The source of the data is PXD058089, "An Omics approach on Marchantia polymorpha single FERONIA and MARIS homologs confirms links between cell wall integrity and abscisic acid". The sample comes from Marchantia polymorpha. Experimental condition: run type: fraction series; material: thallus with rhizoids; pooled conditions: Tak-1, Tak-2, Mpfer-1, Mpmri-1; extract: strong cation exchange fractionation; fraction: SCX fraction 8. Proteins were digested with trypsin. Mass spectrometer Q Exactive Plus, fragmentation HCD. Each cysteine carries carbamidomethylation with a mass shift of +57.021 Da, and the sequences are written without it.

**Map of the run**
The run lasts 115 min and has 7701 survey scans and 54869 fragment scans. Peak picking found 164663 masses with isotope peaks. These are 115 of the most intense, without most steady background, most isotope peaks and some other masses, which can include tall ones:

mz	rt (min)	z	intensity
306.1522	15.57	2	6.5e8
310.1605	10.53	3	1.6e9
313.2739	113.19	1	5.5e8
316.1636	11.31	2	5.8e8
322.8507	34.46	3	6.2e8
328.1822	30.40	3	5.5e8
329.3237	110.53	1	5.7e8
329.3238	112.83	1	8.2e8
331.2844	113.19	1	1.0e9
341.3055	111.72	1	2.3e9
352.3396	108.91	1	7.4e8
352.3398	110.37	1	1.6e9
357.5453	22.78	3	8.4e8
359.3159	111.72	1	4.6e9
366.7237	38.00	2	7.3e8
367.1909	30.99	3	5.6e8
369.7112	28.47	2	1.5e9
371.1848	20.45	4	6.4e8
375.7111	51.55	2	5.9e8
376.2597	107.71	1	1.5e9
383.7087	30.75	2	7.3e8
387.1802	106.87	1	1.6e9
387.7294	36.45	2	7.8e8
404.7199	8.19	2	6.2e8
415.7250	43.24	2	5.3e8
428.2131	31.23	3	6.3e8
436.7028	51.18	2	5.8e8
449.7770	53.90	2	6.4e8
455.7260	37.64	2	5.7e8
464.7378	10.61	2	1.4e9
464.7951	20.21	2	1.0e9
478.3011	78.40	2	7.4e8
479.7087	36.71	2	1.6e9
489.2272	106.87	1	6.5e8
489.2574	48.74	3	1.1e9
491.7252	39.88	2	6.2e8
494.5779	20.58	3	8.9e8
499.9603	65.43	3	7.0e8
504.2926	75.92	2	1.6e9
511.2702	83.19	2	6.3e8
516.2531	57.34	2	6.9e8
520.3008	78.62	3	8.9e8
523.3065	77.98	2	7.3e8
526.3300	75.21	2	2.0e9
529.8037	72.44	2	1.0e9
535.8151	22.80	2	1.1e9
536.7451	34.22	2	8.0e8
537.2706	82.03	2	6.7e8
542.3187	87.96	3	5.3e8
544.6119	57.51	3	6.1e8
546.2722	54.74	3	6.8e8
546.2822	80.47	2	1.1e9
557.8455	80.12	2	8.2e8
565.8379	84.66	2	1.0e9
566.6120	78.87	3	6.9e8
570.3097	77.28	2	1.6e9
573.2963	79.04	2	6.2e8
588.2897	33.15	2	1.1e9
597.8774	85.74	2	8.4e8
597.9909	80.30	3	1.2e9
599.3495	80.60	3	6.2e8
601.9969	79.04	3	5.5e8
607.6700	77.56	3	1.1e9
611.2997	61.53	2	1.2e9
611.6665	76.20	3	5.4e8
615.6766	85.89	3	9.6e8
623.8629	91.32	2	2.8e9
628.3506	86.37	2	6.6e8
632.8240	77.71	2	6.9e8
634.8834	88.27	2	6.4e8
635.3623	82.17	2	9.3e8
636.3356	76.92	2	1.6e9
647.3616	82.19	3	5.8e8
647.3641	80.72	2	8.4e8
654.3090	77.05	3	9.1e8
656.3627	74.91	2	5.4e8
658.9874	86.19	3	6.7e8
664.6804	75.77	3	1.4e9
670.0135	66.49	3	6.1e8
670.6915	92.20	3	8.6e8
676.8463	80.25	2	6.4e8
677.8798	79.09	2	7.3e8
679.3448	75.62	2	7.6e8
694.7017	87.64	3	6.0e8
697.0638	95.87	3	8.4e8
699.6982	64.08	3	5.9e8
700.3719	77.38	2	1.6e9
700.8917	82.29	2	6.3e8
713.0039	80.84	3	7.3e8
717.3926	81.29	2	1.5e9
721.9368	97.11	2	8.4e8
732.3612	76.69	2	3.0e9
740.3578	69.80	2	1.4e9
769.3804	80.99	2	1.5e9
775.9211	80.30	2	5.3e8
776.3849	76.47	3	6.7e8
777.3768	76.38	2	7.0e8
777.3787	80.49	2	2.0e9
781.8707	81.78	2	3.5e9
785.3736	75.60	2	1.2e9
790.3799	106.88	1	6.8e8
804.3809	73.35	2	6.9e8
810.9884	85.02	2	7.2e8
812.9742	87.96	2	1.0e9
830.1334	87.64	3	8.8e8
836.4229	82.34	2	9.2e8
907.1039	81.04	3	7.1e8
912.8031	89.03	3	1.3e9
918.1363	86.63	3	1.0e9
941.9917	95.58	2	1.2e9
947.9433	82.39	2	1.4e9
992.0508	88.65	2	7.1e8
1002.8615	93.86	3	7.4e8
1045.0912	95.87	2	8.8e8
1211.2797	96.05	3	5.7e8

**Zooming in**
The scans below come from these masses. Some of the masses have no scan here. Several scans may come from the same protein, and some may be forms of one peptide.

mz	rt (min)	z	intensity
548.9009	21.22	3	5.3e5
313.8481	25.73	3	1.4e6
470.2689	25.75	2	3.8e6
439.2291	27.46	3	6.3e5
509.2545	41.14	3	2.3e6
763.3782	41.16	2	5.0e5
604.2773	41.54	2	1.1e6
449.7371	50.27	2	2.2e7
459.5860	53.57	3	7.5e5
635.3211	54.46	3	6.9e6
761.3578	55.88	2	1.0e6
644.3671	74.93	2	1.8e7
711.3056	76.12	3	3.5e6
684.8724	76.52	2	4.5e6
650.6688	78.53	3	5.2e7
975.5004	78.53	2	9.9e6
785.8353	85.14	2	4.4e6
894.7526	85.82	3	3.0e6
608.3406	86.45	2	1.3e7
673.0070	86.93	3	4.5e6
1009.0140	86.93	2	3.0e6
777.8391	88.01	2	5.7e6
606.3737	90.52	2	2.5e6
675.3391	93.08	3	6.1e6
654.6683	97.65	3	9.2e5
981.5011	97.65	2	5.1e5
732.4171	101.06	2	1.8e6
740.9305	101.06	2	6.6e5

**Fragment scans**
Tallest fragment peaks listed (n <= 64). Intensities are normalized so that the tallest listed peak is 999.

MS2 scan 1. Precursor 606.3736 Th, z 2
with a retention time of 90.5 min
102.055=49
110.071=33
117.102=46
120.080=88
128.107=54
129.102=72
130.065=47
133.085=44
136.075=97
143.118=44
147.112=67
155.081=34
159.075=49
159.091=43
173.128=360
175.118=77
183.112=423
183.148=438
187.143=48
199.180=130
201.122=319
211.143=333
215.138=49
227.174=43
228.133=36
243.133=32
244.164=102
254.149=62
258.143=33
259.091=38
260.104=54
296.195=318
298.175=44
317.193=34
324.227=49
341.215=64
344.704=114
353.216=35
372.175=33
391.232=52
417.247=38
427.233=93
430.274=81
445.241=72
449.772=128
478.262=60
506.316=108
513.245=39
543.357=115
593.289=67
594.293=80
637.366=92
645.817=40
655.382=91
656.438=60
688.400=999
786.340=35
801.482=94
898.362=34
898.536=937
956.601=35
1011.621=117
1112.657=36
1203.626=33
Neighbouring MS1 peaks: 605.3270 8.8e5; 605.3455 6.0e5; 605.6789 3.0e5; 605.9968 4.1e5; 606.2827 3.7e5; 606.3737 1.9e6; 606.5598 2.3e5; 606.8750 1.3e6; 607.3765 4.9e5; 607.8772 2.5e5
Match: VTLPIPLSFPK
Match probability: 0.99
From: DNA-directed RNA polymerase I subunit rpa49 (AXG93_4685s1030, A0A176WK72)
Peak identities: {"imm(F)": 120.08, "y1-H2O": 129.10, "y1": 147.11, "a2": 173.13, "b2-H2O": 183.11, "internal LP-CO": 183.15, "internal TL-CO": 187.14, "b2": 201.12, "internal LP": 211.14, "internal TL": 215.14, "y2": 244.16, "b3-H2O": 296.20, "internal PLS": 298.18, "internal LPI": 324.23, "y6++": 344.70, "y3": 391.23, "internal PLSF": 445.24, "y8++": 449.77, "y4": 478.26, "y9++": 506.32, "internal PIPLSF": 655.38, "y6": 688.40, "y7": 801.48, "y8": 898.54, "y9": 1011.62, "y10": 1112.66}

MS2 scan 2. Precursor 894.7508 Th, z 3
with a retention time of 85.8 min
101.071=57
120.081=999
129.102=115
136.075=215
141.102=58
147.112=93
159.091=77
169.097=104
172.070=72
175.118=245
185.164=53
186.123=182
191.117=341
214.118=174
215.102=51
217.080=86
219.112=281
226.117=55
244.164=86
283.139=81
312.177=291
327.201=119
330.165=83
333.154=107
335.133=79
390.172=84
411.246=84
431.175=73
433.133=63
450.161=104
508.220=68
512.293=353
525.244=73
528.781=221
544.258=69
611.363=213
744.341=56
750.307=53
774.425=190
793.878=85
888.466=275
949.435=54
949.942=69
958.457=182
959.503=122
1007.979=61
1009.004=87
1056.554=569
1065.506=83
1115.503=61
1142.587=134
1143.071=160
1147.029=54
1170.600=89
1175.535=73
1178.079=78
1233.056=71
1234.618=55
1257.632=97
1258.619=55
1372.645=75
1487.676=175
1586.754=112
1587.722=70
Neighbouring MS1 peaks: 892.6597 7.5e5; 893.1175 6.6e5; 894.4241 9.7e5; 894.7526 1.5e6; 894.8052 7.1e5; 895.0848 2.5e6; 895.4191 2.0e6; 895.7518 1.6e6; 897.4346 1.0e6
Match: FANGYDVSEIVDDSNPANYVTVHR
Match probability: 0.99
From: Dirigent protein (AXG93_1988s1050, A0A176VWS4)
Peak identities: {"imm(F)": 120.08, "imm(Y)": 136.08, "internal PA-CO": 141.10, "internal PA": 169.10, "internal NG": 172.07, "y1": 175.12, "a2": 191.12, "internal DV": 215.10, "internal SE": 217.08, "b2": 219.11, "internal NPA": 283.14, "y2": 312.18, "internal SEI": 330.17, "b3": 333.15, "internal NGY": 335.13, "b4": 390.17, "y3": 411.25, "internal DVSE": 431.18, "internal NGYD": 450.16, "y4": 512.29, "y9++": 528.78, "y5": 611.36, "y13++": 744.34, "b7-NH3": 750.31, "y6": 774.43, "y14++": 793.88, "y7": 888.47, "y17-NH3++": 949.94, "y17++": 958.46, "y8": 959.50, "y18++": 1007.98, "y9": 1056.55, "y19++": 1065.51, "y20++": 1147.03, "y10": 1170.60, "y21++": 1175.54, "y11": 1257.63, "y12": 1372.65, "y13": 1487.68, "y14": 1586.75}

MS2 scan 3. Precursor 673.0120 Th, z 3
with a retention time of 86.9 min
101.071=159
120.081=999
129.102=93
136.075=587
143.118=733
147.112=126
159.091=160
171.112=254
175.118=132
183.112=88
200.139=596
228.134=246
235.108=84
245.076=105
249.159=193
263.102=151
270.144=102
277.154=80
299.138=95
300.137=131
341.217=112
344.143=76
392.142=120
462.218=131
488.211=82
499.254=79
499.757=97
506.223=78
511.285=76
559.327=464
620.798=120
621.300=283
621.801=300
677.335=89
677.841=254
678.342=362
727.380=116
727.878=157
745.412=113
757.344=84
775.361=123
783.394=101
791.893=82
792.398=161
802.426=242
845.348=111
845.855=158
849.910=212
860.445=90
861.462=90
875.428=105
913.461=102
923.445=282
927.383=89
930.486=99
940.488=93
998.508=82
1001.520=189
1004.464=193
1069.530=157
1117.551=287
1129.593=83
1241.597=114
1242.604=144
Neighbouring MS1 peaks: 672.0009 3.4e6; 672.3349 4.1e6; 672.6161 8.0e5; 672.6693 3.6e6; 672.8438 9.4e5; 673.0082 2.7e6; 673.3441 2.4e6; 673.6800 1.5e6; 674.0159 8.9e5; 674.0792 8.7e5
Match: AGFTEPTAIQAQGWPMALK
Match probability: 0.99
From: RNA helicase (AXG93_1440s1000, A0A176W1V5)
Peak identities: {"a2": 101.07, "imm(F)": 120.08, "y1-H2O": 129.10, "y1": 147.11, "imm(W)": 159.09, "internal PTA": 270.14, "internal PMA": 300.14, "b5-H2O": 488.21, "b5": 506.22, "internal PTAIQ": 511.29, "y5": 559.33, "y6": 745.41, "b8-H2O": 757.34, "b8": 775.36, "y7": 802.43, "y8-NH3": 913.46, "y8": 930.49, "y9": 1001.52, "b11-H2O": 1069.53}

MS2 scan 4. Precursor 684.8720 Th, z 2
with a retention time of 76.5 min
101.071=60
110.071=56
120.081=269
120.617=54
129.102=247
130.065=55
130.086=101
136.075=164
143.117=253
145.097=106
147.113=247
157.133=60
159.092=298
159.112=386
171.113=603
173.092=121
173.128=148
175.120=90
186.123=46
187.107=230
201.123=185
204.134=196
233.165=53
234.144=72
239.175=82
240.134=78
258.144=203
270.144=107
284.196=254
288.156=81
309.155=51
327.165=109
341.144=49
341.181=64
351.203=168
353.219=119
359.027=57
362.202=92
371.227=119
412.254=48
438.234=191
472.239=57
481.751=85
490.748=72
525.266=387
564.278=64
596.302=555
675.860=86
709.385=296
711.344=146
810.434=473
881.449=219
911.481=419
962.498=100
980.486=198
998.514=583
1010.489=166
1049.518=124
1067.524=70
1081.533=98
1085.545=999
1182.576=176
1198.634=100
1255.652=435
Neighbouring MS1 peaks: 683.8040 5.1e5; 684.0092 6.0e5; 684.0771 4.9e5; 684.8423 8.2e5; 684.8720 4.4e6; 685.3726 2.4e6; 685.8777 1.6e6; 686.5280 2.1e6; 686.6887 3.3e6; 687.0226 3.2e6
Match: IGLSSTTIASSFGK
Match probability: 0.99
From: pantothenate kinase (AXG93_583s1010, A0A176W1G3)
Peak identities: {"imm(F)": 120.08, "y1-H2O": 129.10, "y1-NH3": 130.09, "a2": 143.12, "y1": 147.11, "b2": 171.11, "internal LS-CO": 173.13, "y2-H2O": 186.12, "y2-NH3": 187.11, "internal LS": 201.12, "y2": 204.13, "internal GLS-H2O": 240.13, "internal GLS": 258.14, "internal LSS-H2O": 270.14, "b3": 284.20, "internal LSS": 288.16, "y3": 351.20, "b4-H2O": 353.22, "b4": 371.23, "y4": 438.23, "y5": 525.27, "y6": 596.30, "precursor-H2O++": 675.86, "y7": 709.39, "y8": 810.43, "y9": 911.48, "y10": 998.51, "y11": 1085.55, "y12": 1198.63, "y13": 1255.65}

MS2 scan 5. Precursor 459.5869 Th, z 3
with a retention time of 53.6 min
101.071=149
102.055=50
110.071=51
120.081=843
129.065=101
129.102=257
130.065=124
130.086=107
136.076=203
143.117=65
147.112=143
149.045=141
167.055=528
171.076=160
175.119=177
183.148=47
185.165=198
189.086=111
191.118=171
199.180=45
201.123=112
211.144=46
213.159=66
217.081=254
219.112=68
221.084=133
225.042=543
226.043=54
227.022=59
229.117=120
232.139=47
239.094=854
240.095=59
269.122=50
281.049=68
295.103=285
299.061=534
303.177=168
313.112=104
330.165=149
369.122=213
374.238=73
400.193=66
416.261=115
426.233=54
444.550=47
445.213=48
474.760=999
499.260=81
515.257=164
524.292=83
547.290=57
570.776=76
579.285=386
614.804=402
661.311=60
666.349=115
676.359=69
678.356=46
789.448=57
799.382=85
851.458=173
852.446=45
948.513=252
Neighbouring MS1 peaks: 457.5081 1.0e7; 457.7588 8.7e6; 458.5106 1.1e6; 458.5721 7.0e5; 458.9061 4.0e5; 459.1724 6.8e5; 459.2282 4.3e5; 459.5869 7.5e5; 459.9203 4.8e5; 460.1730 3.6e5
Match: TDLVPGKYEGGLK
Match probability: 0.99
From: protein-histidine N-methyltransferase (AXG93_4689s1390, A0A176WMY3)
Peak identities: {"imm(E)": 102.06, "y1-H2O": 129.10, "y1-NH3": 130.09, "imm(Y)": 136.08, "y1": 147.11, "a2": 189.09, "b2": 217.08, "b3": 330.17, "y4": 374.24, "y8++": 426.23, "y9++": 474.76, "y10++": 524.29, "y6": 666.35, "y8": 851.46, "y9": 948.51}

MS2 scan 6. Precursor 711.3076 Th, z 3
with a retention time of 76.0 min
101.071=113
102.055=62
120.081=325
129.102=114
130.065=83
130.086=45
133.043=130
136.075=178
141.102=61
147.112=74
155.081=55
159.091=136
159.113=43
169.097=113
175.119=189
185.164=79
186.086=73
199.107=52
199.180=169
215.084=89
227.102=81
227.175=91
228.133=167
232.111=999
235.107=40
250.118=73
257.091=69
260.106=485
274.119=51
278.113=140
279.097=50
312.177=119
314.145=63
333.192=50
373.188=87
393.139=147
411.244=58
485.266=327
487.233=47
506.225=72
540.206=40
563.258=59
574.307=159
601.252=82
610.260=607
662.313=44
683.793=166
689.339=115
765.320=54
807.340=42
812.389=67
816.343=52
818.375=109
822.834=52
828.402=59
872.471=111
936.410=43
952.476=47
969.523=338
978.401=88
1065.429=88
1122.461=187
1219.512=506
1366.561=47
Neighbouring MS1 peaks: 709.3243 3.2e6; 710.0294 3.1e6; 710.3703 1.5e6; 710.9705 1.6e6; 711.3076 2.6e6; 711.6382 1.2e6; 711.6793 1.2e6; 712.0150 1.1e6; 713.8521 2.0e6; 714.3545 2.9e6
Match: CVINYDFPGSCEDYVHR isolated at M+1
Match probability: 0.99
From: RNA helicase (AXG93_1440s1000, A0A176W1V5)
Peak identities: {"imm(E)": 102.06, "imm(F)": 120.08, "a1": 133.04, "imm(Y)": 136.08, "internal PG": 155.08, "y1": 175.12, "internal IN": 228.13, "a2": 232.11, "internal NY-CO": 250.12, "b2": 260.11, "internal NY": 278.11, "internal YD": 279.10, "y2": 312.18, "b3": 373.19, "internal NYD": 393.14, "y3": 411.24, "b4": 487.23, "internal INYD": 506.23, "internal NYDF": 540.21, "y4": 574.31, "y10-H2O++": 601.25, "y10++": 610.26, "y11++": 683.79, "y5": 689.34, "b6": 765.32, "y6": 818.38, "y13++": 822.83, "y15++": 936.41, "y7": 978.40, "y8": 1065.43, "y9": 1122.46, "y10": 1219.51}

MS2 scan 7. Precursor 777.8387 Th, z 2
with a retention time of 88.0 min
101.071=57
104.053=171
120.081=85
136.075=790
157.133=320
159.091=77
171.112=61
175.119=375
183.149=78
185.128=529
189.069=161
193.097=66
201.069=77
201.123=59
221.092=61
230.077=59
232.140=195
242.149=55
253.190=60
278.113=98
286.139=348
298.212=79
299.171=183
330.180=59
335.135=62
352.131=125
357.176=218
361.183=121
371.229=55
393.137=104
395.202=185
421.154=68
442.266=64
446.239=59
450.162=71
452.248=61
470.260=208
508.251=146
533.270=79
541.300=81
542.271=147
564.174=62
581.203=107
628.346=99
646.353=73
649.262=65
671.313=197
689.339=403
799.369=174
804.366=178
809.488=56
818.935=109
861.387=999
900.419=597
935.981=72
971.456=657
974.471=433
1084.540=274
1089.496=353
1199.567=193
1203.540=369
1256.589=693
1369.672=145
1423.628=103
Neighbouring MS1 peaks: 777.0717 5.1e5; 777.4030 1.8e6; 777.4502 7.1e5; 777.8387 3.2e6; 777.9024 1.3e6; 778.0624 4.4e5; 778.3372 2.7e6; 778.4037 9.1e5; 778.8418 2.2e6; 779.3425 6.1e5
Match: MGYNDLGDFFYGR
Match probability: 0.99
From: PCI domain-containing protein (AXG93_1923s1850, A0A176VCI3)
Peak identities: {"imm(M)": 104.05, "imm(F)": 120.08, "imm(Y)": 136.08, "internal LG": 171.11, "y1": 175.12, "b2": 189.07, "internal GY-CO": 193.10, "internal GY": 221.09, "internal ND": 230.08, "y2": 232.14, "internal YN": 278.11, "internal DLG": 286.14, "internal GYN": 335.14, "b3": 352.13, "internal YND": 393.14, "y3": 395.20, "internal GYND": 450.16, "y4": 542.27, "b5-NH3": 564.17, "b5": 581.20, "y5": 689.34, "y6": 804.37, "y7": 861.39, "y8": 974.47, "y9": 1089.50, "y10": 1203.54, "y12": 1423.63}
Probably co-isolated: LAIGDLATQYFADR, charge 2, m/z 777.40; its peaks: b2 185.13, b3 298.21, y3 361.18, b5 470.26, y4 508.25, y5 671.31, y6 799.37, y7 900.42, y8 971.46, y9 1084.54, y10 1199.57, y11 1256.59, y12 1369.67

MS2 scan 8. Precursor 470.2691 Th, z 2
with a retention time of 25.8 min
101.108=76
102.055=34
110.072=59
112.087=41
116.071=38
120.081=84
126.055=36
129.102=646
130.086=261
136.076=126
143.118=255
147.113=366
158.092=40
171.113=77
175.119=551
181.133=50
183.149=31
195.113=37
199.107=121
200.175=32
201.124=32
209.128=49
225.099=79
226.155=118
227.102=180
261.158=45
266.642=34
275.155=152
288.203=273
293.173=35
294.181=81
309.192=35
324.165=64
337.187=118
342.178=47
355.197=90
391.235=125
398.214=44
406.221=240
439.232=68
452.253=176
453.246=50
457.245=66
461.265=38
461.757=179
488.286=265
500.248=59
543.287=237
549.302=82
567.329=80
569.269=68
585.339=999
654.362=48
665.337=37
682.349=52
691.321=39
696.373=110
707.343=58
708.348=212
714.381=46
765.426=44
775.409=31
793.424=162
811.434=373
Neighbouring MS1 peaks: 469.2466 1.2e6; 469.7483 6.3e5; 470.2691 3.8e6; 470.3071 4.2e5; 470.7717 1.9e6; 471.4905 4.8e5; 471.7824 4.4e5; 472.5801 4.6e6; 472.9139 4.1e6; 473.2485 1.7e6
Match: KPEPPPFK
Match probability: 0.99
From: PABS domain-containing protein (AXG93_1847s1270, A0A176VIP8)
Peak identities: {"a1": 101.11, "imm(E)": 102.06, "imm(F)": 120.08, "y1-H2O": 129.10, "y1-NH3": 130.09, "y1": 147.11, "internal PP": 195.11, "internal PE-CO": 199.11, "b2-NH3": 209.13, "b2": 226.16, "internal PE": 227.10, "b5-NH3++": 266.64, "b5++": 275.16, "y5++": 293.17, "y2": 294.18, "b3-H2O": 337.19, "internal PPF": 342.18, "b3": 355.20, "y3": 391.24, "y7++": 406.22, "internal PPPF": 439.23, "b4": 452.25, "precursor-H2O++": 461.27, "precursor-NH3++": 461.76, "y4": 488.29, "b5": 549.30, "y5": 585.34, "y6-H2O": 696.37, "y6": 714.38, "a7": 765.43, "b7-H2O": 775.41, "b7": 793.42, "y7": 811.43}

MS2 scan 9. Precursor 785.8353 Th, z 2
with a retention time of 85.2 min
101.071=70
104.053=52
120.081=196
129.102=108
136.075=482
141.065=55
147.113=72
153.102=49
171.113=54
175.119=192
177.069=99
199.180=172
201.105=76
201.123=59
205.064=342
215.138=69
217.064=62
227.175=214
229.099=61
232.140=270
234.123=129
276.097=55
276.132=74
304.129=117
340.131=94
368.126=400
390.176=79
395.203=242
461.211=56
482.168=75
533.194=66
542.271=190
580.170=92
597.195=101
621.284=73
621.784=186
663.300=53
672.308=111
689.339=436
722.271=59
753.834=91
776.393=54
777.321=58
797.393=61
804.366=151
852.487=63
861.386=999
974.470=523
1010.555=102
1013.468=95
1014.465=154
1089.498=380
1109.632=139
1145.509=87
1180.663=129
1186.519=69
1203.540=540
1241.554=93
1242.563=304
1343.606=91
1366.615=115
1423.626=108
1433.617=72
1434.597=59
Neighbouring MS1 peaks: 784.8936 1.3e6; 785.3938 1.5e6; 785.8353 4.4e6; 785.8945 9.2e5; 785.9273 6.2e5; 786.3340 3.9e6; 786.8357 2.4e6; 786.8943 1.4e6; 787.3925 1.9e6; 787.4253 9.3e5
Against scan 7, the neutral mass is about 15.99 Da heavier. Recurring here: scan 7's y4, y5, y6, y7, y8, y9, y10 and y12. Moved by the same mass: that scan's b2 to 205.06, b3 to 368.13, b5 to 597.20.
Match: M[+15.9949]GYNDLGDFFYGR
Match probability: 0.99
From: PCI domain-containing protein (AXG93_1923s1850, A0A176VCI3)
Peak identities: {"imm(M)": 104.05, "imm(F)": 120.08, "imm(Y)": 136.08, "b2-CH4SO": 141.07, "internal LG": 171.11, "y1": 175.12, "a2": 177.07, "b2": 205.06, "y2": 232.14, "b3-CH4SO": 304.13, "a3": 340.13, "b3": 368.13, "y3": 395.20, "b4": 482.17, "y4": 542.27, "b5-NH3": 580.17, "b5": 597.20, "y5-NH3": 672.31, "y5": 689.34, "precursor-CH4SO++": 753.83, "precursor-NH3++": 777.32, "y6": 804.37, "y7": 861.39, "y8": 974.47, "y9": 1089.50, "y10-NH3": 1186.52, "y10": 1203.54, "y11": 1366.62, "y12": 1423.63}

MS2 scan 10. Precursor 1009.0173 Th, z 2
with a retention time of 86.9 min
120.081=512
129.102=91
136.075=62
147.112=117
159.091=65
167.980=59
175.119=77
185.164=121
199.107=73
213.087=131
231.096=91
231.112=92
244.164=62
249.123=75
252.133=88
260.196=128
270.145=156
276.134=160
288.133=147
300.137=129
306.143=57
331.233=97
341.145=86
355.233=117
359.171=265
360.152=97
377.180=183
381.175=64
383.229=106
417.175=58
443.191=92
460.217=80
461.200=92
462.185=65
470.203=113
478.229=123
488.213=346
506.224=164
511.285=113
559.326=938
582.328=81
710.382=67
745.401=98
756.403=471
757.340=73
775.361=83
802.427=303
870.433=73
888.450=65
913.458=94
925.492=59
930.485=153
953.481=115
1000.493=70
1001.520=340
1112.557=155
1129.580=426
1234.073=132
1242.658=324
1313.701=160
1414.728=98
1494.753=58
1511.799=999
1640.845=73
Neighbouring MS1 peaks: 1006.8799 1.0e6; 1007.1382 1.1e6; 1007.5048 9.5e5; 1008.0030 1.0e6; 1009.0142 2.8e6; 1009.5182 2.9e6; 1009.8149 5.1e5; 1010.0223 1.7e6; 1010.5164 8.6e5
Same neutral mass as scan 3, in a different charge state and at about the same time. Shared peaks include scan 3's b5, b8, y1, y5, y6, y7, y8 and y9.
Match: AGFTEPTAIQAQGWPMALK
Match probability: 0.99
From: RNA helicase (AXG93_1440s1000, A0A176W1V5)
Peak identities: {"imm(F)": 120.08, "y1-H2O": 129.10, "y1": 147.11, "imm(W)": 159.09, "internal PT": 199.11, "internal TE-H2O": 213.09, "internal TE": 231.10, "internal FT-H2O": 231.11, "internal FT": 249.12, "internal PTA-H2O": 252.13, "y2": 260.20, "internal PTA": 270.15, "b3": 276.13, "internal GFT-H2O": 288.13, "internal PMA": 300.14, "internal GFT": 306.14, "y3": 331.23, "b4-H2O": 359.17, "b4": 377.18, "internal PTAI": 383.23, "a5": 478.23, "b5-H2O": 488.21, "b5": 506.22, "internal PTAIQ": 511.29, "y5": 559.33, "y6": 745.40, "y14++": 756.40, "b8": 775.36, "y7": 802.43, "b9-H2O": 870.43, "b9": 888.45, "y8-NH3": 913.46, "y8": 930.49, "precursor-NH3++": 1000.49, "y9": 1001.52, "y10-NH3": 1112.56, "y10": 1129.58, "y11": 1242.66, "y12": 1313.70, "y14": 1511.80, "y15": 1640.85}

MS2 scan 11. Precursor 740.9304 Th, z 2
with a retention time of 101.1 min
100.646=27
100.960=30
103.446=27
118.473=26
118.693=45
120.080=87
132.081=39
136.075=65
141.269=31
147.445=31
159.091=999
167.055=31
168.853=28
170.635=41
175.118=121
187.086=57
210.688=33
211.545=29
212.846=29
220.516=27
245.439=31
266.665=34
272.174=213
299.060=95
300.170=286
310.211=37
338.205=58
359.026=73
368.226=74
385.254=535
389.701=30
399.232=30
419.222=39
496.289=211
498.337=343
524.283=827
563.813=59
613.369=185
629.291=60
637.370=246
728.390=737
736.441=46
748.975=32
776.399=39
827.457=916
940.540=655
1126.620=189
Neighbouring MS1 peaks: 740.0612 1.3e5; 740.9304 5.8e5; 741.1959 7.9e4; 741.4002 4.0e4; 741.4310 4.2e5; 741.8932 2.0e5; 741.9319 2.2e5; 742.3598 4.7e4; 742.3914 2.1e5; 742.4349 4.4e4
Match: QIIWLVDDIPIR
Match probability: 0.90
Other possibilities: QILWLVDDIPIR - 0.05
The sequence fits with Ile and with Leu.
From: Xyloglucan endotransglucosylase/hydrolase (AXG93_700s1030, A0A176WQ26)
Peak identities (top candidate): {"imm(W)": 159.09, "y1": 175.12, "internal IW-CO": 272.17, "internal IW": 300.17, "b3-NH3": 338.21, "y3-NH3": 368.23, "y3": 385.25, "y4": 498.34, "b4-NH3": 524.28, "y9++": 563.81, "y5": 613.37, "b5-NH3": 637.37, "y6": 728.39, "b6-NH3": 736.44, "y7": 827.46, "y8": 940.54, "y9": 1126.62}

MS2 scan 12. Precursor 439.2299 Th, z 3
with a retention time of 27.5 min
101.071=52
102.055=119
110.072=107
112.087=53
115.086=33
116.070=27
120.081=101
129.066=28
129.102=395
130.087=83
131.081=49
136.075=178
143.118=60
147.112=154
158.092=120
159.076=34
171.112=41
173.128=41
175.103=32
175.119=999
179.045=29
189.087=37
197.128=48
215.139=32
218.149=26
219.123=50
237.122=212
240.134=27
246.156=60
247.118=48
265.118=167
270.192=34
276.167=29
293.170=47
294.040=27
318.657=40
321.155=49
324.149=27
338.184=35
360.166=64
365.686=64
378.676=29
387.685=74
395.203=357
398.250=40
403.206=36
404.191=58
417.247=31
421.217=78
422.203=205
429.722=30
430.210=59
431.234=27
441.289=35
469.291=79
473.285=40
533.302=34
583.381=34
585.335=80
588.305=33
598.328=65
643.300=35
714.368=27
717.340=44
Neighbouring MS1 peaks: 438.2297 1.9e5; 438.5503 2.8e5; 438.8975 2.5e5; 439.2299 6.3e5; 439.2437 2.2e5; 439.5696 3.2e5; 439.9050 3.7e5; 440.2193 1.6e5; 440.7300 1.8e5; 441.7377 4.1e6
Match: no confident match

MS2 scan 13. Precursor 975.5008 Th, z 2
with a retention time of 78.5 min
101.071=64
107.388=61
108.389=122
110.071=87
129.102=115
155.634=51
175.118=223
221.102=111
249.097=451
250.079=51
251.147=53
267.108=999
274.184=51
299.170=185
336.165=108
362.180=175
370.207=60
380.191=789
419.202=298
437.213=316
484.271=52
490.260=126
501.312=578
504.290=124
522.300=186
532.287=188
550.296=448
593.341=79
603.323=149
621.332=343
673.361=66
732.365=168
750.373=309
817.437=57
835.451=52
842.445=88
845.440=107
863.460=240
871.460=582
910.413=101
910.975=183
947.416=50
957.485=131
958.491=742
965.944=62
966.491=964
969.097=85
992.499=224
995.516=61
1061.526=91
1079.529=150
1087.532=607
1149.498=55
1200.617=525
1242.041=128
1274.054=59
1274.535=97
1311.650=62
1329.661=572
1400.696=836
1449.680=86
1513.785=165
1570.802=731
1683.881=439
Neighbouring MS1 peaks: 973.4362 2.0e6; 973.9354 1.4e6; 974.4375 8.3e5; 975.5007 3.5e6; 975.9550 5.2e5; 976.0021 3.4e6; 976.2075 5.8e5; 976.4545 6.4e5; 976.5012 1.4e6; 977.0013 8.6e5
Match: EHLGLAELESPTGDGGVLR
Match probability: 0.99
From: PABS domain-containing protein (AXG93_1847s1270, A0A176VIP8)
Peak identities: {"imm(H)": 110.07, "y1": 175.12, "b2-H2O": 249.10, "internal HL": 251.15, "b2": 267.11, "b3-H2O": 362.18, "b3": 380.19, "b4-H2O": 419.20, "b4": 437.21, "y5": 501.31, "a5": 522.30, "b5-H2O": 532.29, "b5": 550.30, "a6": 593.34, "b6-H2O": 603.32, "b6": 621.33, "y7": 673.36, "b7-H2O": 732.37, "b7": 750.37, "y17++": 842.45, "b8-H2O": 845.44, "b8": 863.46, "y9": 871.46, "y18++": 910.98, "y10": 958.49, "precursor-H2O++": 966.49, "b9": 992.50, "b10-H2O": 1061.53, "b10": 1079.53, "y11": 1087.53, "y12": 1200.62, "y13-H2O": 1311.65, "y13": 1329.66, "y14": 1400.70, "b14": 1449.68, "y15": 1513.79, "y16": 1570.80, "y17": 1683.88}

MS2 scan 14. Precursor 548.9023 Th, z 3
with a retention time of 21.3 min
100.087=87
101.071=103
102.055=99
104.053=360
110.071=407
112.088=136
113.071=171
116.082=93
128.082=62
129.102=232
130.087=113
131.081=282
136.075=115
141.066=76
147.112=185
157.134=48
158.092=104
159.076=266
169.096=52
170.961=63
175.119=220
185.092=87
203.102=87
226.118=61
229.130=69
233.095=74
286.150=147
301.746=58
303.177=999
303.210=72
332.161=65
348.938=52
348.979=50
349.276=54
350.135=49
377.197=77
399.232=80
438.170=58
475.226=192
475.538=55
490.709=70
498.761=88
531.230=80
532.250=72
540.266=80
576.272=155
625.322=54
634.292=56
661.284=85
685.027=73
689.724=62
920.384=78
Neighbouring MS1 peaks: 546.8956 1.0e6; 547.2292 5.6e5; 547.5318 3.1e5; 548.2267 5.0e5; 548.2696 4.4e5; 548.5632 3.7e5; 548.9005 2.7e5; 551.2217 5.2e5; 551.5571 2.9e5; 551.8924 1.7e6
Match: no confident match

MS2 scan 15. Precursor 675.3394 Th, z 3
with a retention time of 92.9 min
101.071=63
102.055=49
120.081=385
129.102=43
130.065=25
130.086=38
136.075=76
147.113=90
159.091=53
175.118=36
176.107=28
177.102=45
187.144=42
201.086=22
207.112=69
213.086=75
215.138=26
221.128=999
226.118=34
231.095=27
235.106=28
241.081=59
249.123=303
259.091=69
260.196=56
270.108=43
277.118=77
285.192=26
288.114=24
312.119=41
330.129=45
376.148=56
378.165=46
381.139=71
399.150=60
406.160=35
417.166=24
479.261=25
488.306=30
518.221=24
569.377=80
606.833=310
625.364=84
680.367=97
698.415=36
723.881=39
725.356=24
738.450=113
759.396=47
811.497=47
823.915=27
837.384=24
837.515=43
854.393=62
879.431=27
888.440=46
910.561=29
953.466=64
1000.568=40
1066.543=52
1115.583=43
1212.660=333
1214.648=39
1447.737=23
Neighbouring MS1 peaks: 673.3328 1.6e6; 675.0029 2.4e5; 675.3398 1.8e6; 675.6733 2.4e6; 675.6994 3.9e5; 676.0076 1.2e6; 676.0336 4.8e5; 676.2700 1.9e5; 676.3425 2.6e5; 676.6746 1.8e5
Match: TFEEASFPDYVLHEVLK
Match probability: 0.99
From: RNA helicase (AXG93_1440s1000, A0A176W1V5)
Peak identities: {"imm(E)": 102.06, "imm(F)": 120.08, "y1-H2O": 129.10, "y1-NH3": 130.09, "imm(Y)": 136.08, "y1": 147.11, "internal EA": 201.09, "internal SF-CO": 207.11, "internal PD": 213.09, "a2": 221.13, "internal EE-CO": 231.10, "internal SF": 235.11, "internal EE-H2O": 241.08, "b2": 249.12, "internal EE": 259.09, "y2": 260.20, "internal FE": 277.12, "internal EEA-H2O": 312.12, "internal EEA": 330.13, "internal PDY": 376.15, "b3": 378.17, "internal FEE": 406.16, "internal VLHE": 479.26, "y4": 488.31, "y10++": 606.83, "y5": 625.36, "y11++": 680.37, "y12++": 723.88, "internal PDYVLH": 725.36, "y6": 738.45, "y13++": 759.40, "y14++": 823.92, "y7": 837.52, "y15-H2O++": 879.43, "y15++": 888.44, "y16-NH3++": 953.47, "y10": 1212.66}

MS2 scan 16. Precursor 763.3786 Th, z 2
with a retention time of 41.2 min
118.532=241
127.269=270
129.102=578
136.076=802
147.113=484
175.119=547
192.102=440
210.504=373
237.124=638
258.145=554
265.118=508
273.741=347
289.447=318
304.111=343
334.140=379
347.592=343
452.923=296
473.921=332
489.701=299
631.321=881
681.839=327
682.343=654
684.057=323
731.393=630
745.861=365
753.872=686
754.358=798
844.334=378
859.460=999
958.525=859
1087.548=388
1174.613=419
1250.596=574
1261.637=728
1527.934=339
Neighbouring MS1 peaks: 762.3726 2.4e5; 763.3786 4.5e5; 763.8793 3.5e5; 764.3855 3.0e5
Match: YTSSEVQALRDEK
Match probability: 0.99
From: DNA-directed RNA polymerase I subunit rpa49 (AXG93_4685s1030, A0A176WK72)
Peak identities: {"y1-H2O": 129.10, "imm(Y)": 136.08, "y1": 147.11, "a2": 237.12, "y2-H2O": 258.15, "b2": 265.12, "internal SSE": 304.11, "b3-H2O": 334.14, "y11++": 631.32, "y12++": 681.84, "y6": 731.39, "precursor-H2O++": 754.36, "y7": 859.46, "y8": 958.53, "y10": 1174.61, "b11": 1250.60, "y11": 1261.64}

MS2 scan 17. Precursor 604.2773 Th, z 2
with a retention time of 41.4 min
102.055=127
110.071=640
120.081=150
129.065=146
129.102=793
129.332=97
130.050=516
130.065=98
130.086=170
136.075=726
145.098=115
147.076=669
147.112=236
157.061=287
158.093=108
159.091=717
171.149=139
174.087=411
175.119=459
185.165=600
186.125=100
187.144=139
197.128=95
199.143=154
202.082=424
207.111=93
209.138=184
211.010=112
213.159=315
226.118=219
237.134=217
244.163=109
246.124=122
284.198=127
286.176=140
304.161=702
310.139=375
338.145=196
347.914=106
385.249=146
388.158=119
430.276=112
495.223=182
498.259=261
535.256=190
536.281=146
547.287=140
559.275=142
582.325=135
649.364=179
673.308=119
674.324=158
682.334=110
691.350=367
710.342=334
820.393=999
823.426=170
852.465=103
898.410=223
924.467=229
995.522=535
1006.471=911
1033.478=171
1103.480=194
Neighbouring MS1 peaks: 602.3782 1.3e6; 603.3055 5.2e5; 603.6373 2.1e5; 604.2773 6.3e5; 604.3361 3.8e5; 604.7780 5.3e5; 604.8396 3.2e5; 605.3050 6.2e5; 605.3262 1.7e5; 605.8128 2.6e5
Match: NSWERPQYQ
Match probability: 0.99
From: Xyloglucan endotransglucosylase/hydrolase (AXG93_700s1030, A0A176WQ26)
Peak identities: {"imm(E)": 102.06, "y1-H2O": 129.07, "y1-NH3": 130.05, "imm(Y)": 136.08, "y1": 147.08, "imm(W)": 159.09, "a2": 174.09, "b2": 202.08, "internal PQ": 226.12, "y2": 310.14, "b3": 388.16, "y7-NH3++": 495.22, "b5": 673.31, "y5-NH3": 674.32, "y5": 691.35, "y6": 820.39, "b7": 898.41, "y7": 1006.47}

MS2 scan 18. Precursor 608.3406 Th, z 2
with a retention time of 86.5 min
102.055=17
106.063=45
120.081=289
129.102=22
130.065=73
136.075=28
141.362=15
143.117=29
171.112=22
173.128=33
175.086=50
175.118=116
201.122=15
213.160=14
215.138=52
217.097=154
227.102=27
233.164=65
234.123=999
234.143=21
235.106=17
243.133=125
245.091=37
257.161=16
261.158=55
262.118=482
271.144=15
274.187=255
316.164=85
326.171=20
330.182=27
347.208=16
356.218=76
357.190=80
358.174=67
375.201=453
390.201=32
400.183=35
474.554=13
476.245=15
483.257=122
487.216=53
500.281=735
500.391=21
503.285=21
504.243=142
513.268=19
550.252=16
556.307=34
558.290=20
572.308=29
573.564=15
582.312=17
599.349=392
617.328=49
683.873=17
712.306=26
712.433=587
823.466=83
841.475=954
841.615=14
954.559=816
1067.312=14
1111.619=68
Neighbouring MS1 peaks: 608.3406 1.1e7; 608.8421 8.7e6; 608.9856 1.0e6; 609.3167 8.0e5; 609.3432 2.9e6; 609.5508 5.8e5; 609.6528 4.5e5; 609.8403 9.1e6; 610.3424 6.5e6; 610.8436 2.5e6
Match: NFLELVPEVR
Match probability: 0.99
From: PCI domain-containing protein (AXG93_1923s1850, A0A176VCI3)
Peak identities: {"imm(E)": 102.06, "imm(F)": 120.08, "y1": 175.12, "internal LV": 213.16, "internal LE-CO": 215.14, "internal PE": 227.10, "internal FL-CO": 233.16, "a2": 234.12, "internal LE": 243.13, "b2-NH3": 245.09, "y2-NH3": 257.16, "internal FL": 261.16, "b2": 262.12, "y2": 274.19, "internal VPE": 326.17, "a3": 347.21, "internal LEL": 356.22, "b3-H2O": 357.19, "b3-NH3": 358.17, "b3": 375.20, "internal FLE": 390.20, "y4-NH3": 483.26, "b4-NH3": 487.22, "y4": 500.28, "internal FLEL": 503.29, "b4": 504.24, "y5": 599.35, "b5": 617.33, "y6": 712.43, "y7-H2O": 823.47, "y7": 841.48, "y8": 954.56}

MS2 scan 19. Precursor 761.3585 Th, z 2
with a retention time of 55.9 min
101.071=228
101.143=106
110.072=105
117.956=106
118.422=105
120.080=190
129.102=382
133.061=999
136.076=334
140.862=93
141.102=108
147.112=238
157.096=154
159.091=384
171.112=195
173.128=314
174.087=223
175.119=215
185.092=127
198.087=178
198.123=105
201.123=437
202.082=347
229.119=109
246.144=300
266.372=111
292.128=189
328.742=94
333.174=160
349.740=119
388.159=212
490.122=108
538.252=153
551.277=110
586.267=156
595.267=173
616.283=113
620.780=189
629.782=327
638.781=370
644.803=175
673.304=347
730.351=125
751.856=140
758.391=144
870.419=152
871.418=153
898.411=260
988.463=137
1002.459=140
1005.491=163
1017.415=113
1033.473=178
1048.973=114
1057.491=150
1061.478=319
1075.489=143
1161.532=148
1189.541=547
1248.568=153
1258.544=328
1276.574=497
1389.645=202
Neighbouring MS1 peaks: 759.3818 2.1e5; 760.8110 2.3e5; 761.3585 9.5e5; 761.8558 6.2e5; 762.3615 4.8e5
Compared with scan 17, the neutral mass is about 314.16 Da heavier. Recurring here: that scan's b2, b3, b5 and b7.
Match: NSWERPQYQSLN
Match probability: 0.99
From: Xyloglucan endotransglucosylase/hydrolase (AXG93_700s1030, A0A176WQ26)
Peak identities: {"imm(Q)": 101.07, "y1": 133.06, "imm(Y)": 136.08, "imm(W)": 159.09, "internal SL-CO": 173.13, "a2": 174.09, "internal SL": 201.12, "b2": 202.08, "y2-NH3": 229.12, "y2": 246.14, "internal QY": 292.13, "y3": 333.17, "b3": 388.16, "b9-H2O++": 586.27, "b9++": 595.27, "b10-H2O++": 629.78, "b10++": 638.78, "b5": 673.30, "a7": 870.42, "a7 iso1": 871.42, "b7": 898.41, "b8": 1061.48, "a9": 1161.53, "b9": 1189.54, "a10": 1248.57, "b10-H2O": 1258.54, "b10": 1276.57, "b11": 1389.65}

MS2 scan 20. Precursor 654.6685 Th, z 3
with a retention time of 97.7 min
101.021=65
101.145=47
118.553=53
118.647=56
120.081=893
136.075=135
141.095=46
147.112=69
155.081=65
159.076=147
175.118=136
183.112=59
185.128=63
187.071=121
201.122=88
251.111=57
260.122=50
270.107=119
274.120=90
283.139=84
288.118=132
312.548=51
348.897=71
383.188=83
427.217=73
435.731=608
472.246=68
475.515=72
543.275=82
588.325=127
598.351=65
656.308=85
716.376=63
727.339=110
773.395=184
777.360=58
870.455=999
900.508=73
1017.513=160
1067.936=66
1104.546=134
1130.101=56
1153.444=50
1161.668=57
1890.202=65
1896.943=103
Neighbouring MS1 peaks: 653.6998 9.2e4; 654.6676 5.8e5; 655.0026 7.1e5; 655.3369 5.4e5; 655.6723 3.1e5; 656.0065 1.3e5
Match: DATLAAMALSFPGQLNWR
Match probability: 0.99
From: PABS domain-containing protein (AXG93_1847s1270, A0A176VIP8)
Peak identities: {"imm(F)": 120.08, "internal PG": 155.08, "a2": 159.08, "y1": 175.12, "internal LS-H2O": 183.11, "internal LA": 185.13, "b2": 187.07, "internal LS": 201.12, "a3": 260.12, "b3-H2O": 270.11, "internal AAM": 274.12, "internal PGQ": 283.14, "b3": 288.12, "b4-H2O": 383.19, "y7-NH3++": 427.22, "y7++": 435.73, "b6": 543.28, "y4": 588.33, "b7-H2O": 656.31, "y5": 716.38, "b8-H2O": 727.34, "y6": 773.40, "y7": 870.46, "y8": 1017.51, "y9": 1104.55}

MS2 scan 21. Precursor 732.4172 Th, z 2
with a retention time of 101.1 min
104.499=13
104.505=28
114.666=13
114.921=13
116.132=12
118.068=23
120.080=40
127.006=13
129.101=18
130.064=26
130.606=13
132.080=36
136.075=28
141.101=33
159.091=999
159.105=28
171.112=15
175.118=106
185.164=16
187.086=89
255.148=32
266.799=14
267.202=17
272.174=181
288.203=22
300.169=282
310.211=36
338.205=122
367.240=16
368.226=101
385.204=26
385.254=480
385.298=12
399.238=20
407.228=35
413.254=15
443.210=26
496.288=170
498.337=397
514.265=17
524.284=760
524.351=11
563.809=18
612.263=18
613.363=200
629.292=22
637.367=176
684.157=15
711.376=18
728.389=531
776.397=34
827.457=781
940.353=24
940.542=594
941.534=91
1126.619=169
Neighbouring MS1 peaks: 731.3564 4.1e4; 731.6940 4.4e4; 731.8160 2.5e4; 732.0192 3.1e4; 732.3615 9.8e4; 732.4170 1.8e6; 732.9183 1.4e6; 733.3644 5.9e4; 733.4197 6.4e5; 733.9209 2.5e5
Relative to scan 11, the neutral mass is about 17.03 Da lighter. The peaks in common include scan 11's y3, y4, y5, y6, y7, y8, y9 and y9++.
Match: [-17.0265]-QIIWLVDDIPIR
Match probability: 0.90
Other possibilities: [-17.0265]-QILWLVDDIPIR - 0.05
The sequence fits with Ile and with Leu.
From: Xyloglucan endotransglucosylase/hydrolase (AXG93_700s1030, A0A176WQ26)
Peak identities (top candidate): {"imm(W)": 159.09, "y1": 175.12, "internal IW-CO": 272.17, "y2": 288.20, "internal IW": 300.17, "a3": 310.21, "b3": 338.21, "y3-H2O": 367.24, "y3-NH3": 368.23, "y3": 385.25, "internal WLV": 399.24, "internal IIW": 413.25, "internal LVDD": 443.21, "a4": 496.29, "y4": 498.34, "internal WLVD": 514.27, "b4": 524.28, "y9++": 563.81, "y5": 613.36, "b5": 637.37, "y6": 728.39, "y7": 827.46, "y8": 940.54, "y9": 1126.62}

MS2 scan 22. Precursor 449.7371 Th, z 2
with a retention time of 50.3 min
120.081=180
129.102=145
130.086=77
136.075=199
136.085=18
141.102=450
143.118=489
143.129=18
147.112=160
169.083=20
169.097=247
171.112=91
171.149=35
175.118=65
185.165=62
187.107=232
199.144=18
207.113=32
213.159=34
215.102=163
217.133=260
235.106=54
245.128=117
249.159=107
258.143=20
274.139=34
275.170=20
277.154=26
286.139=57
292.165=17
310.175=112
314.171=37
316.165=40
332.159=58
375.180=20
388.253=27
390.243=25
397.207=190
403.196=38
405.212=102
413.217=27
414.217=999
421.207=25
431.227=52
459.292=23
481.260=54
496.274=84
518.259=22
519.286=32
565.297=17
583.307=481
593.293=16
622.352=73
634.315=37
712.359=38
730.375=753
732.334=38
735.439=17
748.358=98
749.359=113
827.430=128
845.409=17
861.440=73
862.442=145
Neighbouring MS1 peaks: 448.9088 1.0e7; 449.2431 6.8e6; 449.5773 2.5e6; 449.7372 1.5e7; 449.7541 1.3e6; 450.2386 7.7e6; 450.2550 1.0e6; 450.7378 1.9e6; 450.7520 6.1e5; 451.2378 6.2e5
Match: APFSVSYK
Match probability: 0.99
From: Xyloglucan endotransglucosylase/hydrolase (AXG93_700s1030, A0A176WQ26)
Peak identities: {"imm(F)": 120.08, "y1-H2O": 129.10, "y1-NH3": 130.09, "imm(Y)": 136.08, "a2": 141.10, "y1": 147.11, "b2": 169.10, "internal SV": 187.11, "internal FS-CO": 207.11, "internal PF-CO": 217.13, "internal FS": 235.11, "internal PF": 245.13, "internal SVS": 274.14, "y2-H2O": 292.17, "y2": 310.18, "b3": 316.17, "internal PFS": 332.16, "y3": 397.21, "b4": 403.20, "y7-H2O++": 405.21, "y7++": 414.22, "internal FSVS": 421.21, "internal PFSV": 431.23, "y4": 496.27, "internal PFSVS": 518.26, "y5-H2O": 565.30, "y5": 583.31, "y6-H2O": 712.36, "y6": 730.38, "y7": 827.43}
Probably co-isolated: GIDVVLNDESKR, charge 3, m/z 448.91; its peaks: b2 171.11, y1 175.12, b3 286.14, y3 390.24, y4 519.29, y5 634.32, y6 748.36, y7 861.44

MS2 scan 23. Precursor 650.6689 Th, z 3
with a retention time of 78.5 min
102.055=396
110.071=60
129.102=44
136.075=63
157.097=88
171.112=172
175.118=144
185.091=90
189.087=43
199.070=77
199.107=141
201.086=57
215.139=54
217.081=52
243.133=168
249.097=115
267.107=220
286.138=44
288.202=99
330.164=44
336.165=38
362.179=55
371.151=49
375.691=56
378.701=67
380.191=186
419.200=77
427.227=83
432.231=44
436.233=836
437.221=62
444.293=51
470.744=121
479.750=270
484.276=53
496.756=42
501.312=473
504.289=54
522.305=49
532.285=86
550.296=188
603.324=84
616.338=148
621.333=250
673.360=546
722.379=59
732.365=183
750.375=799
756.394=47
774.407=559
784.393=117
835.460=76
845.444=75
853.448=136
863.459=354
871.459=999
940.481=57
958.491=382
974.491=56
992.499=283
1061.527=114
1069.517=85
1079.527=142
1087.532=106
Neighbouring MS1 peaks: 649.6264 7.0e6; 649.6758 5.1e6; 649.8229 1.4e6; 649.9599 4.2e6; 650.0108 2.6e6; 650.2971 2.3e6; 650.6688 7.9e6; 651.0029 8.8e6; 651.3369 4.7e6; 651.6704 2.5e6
Same neutral mass as scan 13, at another charge and at about the same time. The peaks in common include that scan's b9, b10, y1, y5, y7, y9, y10 and y11.
Match: EHLGLAELESPTGDGGVLR
Match probability: 0.99
From: PABS domain-containing protein (AXG93_1847s1270, A0A176VIP8)
Peak identities: {"a1": 102.06, "imm(H)": 110.07, "internal GV-CO": 129.10, "internal GV": 157.10, "internal LG": 171.11, "y1": 175.12, "internal SP": 185.09, "internal ES-CO": 189.09, "internal ES-H2O": 199.07, "internal PT": 199.11, "internal AE": 201.09, "internal EL-CO": 215.14, "internal ES": 217.08, "internal EL": 243.13, "b2-H2O": 249.10, "b2": 267.11, "internal SPT": 286.14, "y2": 288.20, "internal LES": 330.16, "b3-H2O": 362.18, "b7++": 375.69, "y8-H2O++": 378.70, "b3": 380.19, "b4-H2O": 419.20, "y9-H2O++": 427.23, "b8++": 432.23, "y9++": 436.23, "y4": 444.29, "y10-H2O++": 470.74, "y10++": 479.75, "b9++": 496.76, "y5": 501.31, "a5": 522.31, "b5-H2O": 532.29, "b5": 550.30, "b6-H2O": 603.32, "y6": 616.34, "b6": 621.33, "y7": 673.36, "a7": 722.38, "b7-H2O": 732.37, "b7": 750.38, "y8-H2O": 756.39, "y8": 774.41, "a8": 835.46, "b8-H2O": 845.44, "y9-H2O": 853.45, "b8": 863.46, "y9": 871.46, "y10-H2O": 940.48, "y10": 958.49, "b9-H2O": 974.49, "b9": 992.50, "b10-H2O": 1061.53, "y11-H2O": 1069.52, "b10": 1079.53, "y11": 1087.53}

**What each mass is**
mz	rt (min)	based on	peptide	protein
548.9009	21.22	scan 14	no label	-
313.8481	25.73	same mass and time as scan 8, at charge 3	KPEPPPFK	PABS domain-containing protein (A0A176VIP8)
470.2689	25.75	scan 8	KPEPPPFK	PABS domain-containing protein (A0A176VIP8)
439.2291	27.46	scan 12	no label	-
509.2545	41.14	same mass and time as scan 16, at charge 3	YTSSEVQALRDEK	DNA-directed RNA polymerase I subunit rpa49 (A0A176WK72)
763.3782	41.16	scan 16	YTSSEVQALRDEK	DNA-directed RNA polymerase I subunit rpa49 (A0A176WK72)
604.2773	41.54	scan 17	NSWERPQYQ	Xyloglucan endotransglucosylase/hydrolase (A0A176WQ26)
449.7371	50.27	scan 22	APFSVSYK	Xyloglucan endotransglucosylase/hydrolase (A0A176WQ26)
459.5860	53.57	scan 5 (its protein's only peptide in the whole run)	TDLVPGKYEGGLK	protein-histidine N-methyltransferase (A0A176WMY3) (rests on one peptide)
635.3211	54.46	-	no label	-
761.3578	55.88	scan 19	NSWERPQYQSLN	Xyloglucan endotransglucosylase/hydrolase (A0A176WQ26)
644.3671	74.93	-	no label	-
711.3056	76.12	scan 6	CVINYDFPGSCEDYVHR isolated at M+1	RNA helicase (A0A176W1V5)
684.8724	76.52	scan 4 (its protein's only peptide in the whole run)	IGLSSTTIASSFGK	pantothenate kinase (A0A176W1G3) (rests on one peptide)
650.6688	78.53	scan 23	EHLGLAELESPTGDGGVLR	PABS domain-containing protein (A0A176VIP8)
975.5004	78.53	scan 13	EHLGLAELESPTGDGGVLR	PABS domain-containing protein (A0A176VIP8)
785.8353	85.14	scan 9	M[+15.9949]GYNDLGDFFYGR	PCI domain-containing protein (A0A176VCI3)
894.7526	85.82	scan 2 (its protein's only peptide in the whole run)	FANGYDVSEIVDDSNPANYVTVHR	Dirigent protein (A0A176VWS4) (rests on one peptide)
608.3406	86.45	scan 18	NFLELVPEVR	PCI domain-containing protein (A0A176VCI3)
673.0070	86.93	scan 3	AGFTEPTAIQAQGWPMALK	RNA helicase (A0A176W1V5)
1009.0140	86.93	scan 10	AGFTEPTAIQAQGWPMALK	RNA helicase (A0A176W1V5)
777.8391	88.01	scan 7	MGYNDLGDFFYGR	PCI domain-containing protein (A0A176VCI3)
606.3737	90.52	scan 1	VTLPIPLSFPK	DNA-directed RNA polymerase I subunit rpa49 (A0A176WK72)
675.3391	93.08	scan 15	TFEEASFPDYVLHEVLK	RNA helicase (A0A176W1V5)
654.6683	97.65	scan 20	DATLAAMALSFPGQLNWR	PABS domain-containing protein (A0A176VIP8)
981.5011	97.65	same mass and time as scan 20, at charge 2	DATLAAMALSFPGQLNWR	PABS domain-containing protein (A0A176VIP8)
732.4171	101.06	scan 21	[-17.0265]-QIIWLVDDIPIR	Xyloglucan endotransglucosylase/hydrolase (A0A176WQ26)
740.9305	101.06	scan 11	QIIWLVDDIPIR	Xyloglucan endotransglucosylase/hydrolase (A0A176WQ26)

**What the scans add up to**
- Scans 1 and 16: 2 peptides of DNA-directed RNA polymerase I subunit rpa49 (AXG93_4685s1030, A0A176WK72). These scans cover residues 257-269 and 438-448 of its 460 residues.
- Scans 3, 6, 10 and 15: 3 peptides of RNA helicase (AXG93_1440s1000, A0A176W1V5). These scans cover residues 222-257 and 596-612 of its 701 residues.
- Scans 7, 9 and 18: 2 peptides of PCI domain-containing protein (AXG93_1923s1850, A0A176VCI3). These scans cover residues 151-163 and 298-307 of its 469 residues.
- Scans 8, 13, 20 and 23: 3 peptides of PABS domain-containing protein (AXG93_1847s1270, A0A176VIP8). These scans cover residues 88-95, 202-220 and 306-323 of its 365 residues.
- Scans 11, 17, 19, 21 and 22: 4 peptides of Xyloglucan endotransglucosylase/hydrolase (AXG93_700s1030, A0A176WQ26). These scans cover residues 150-161, 203-210 and 234-245 of its 287 residues.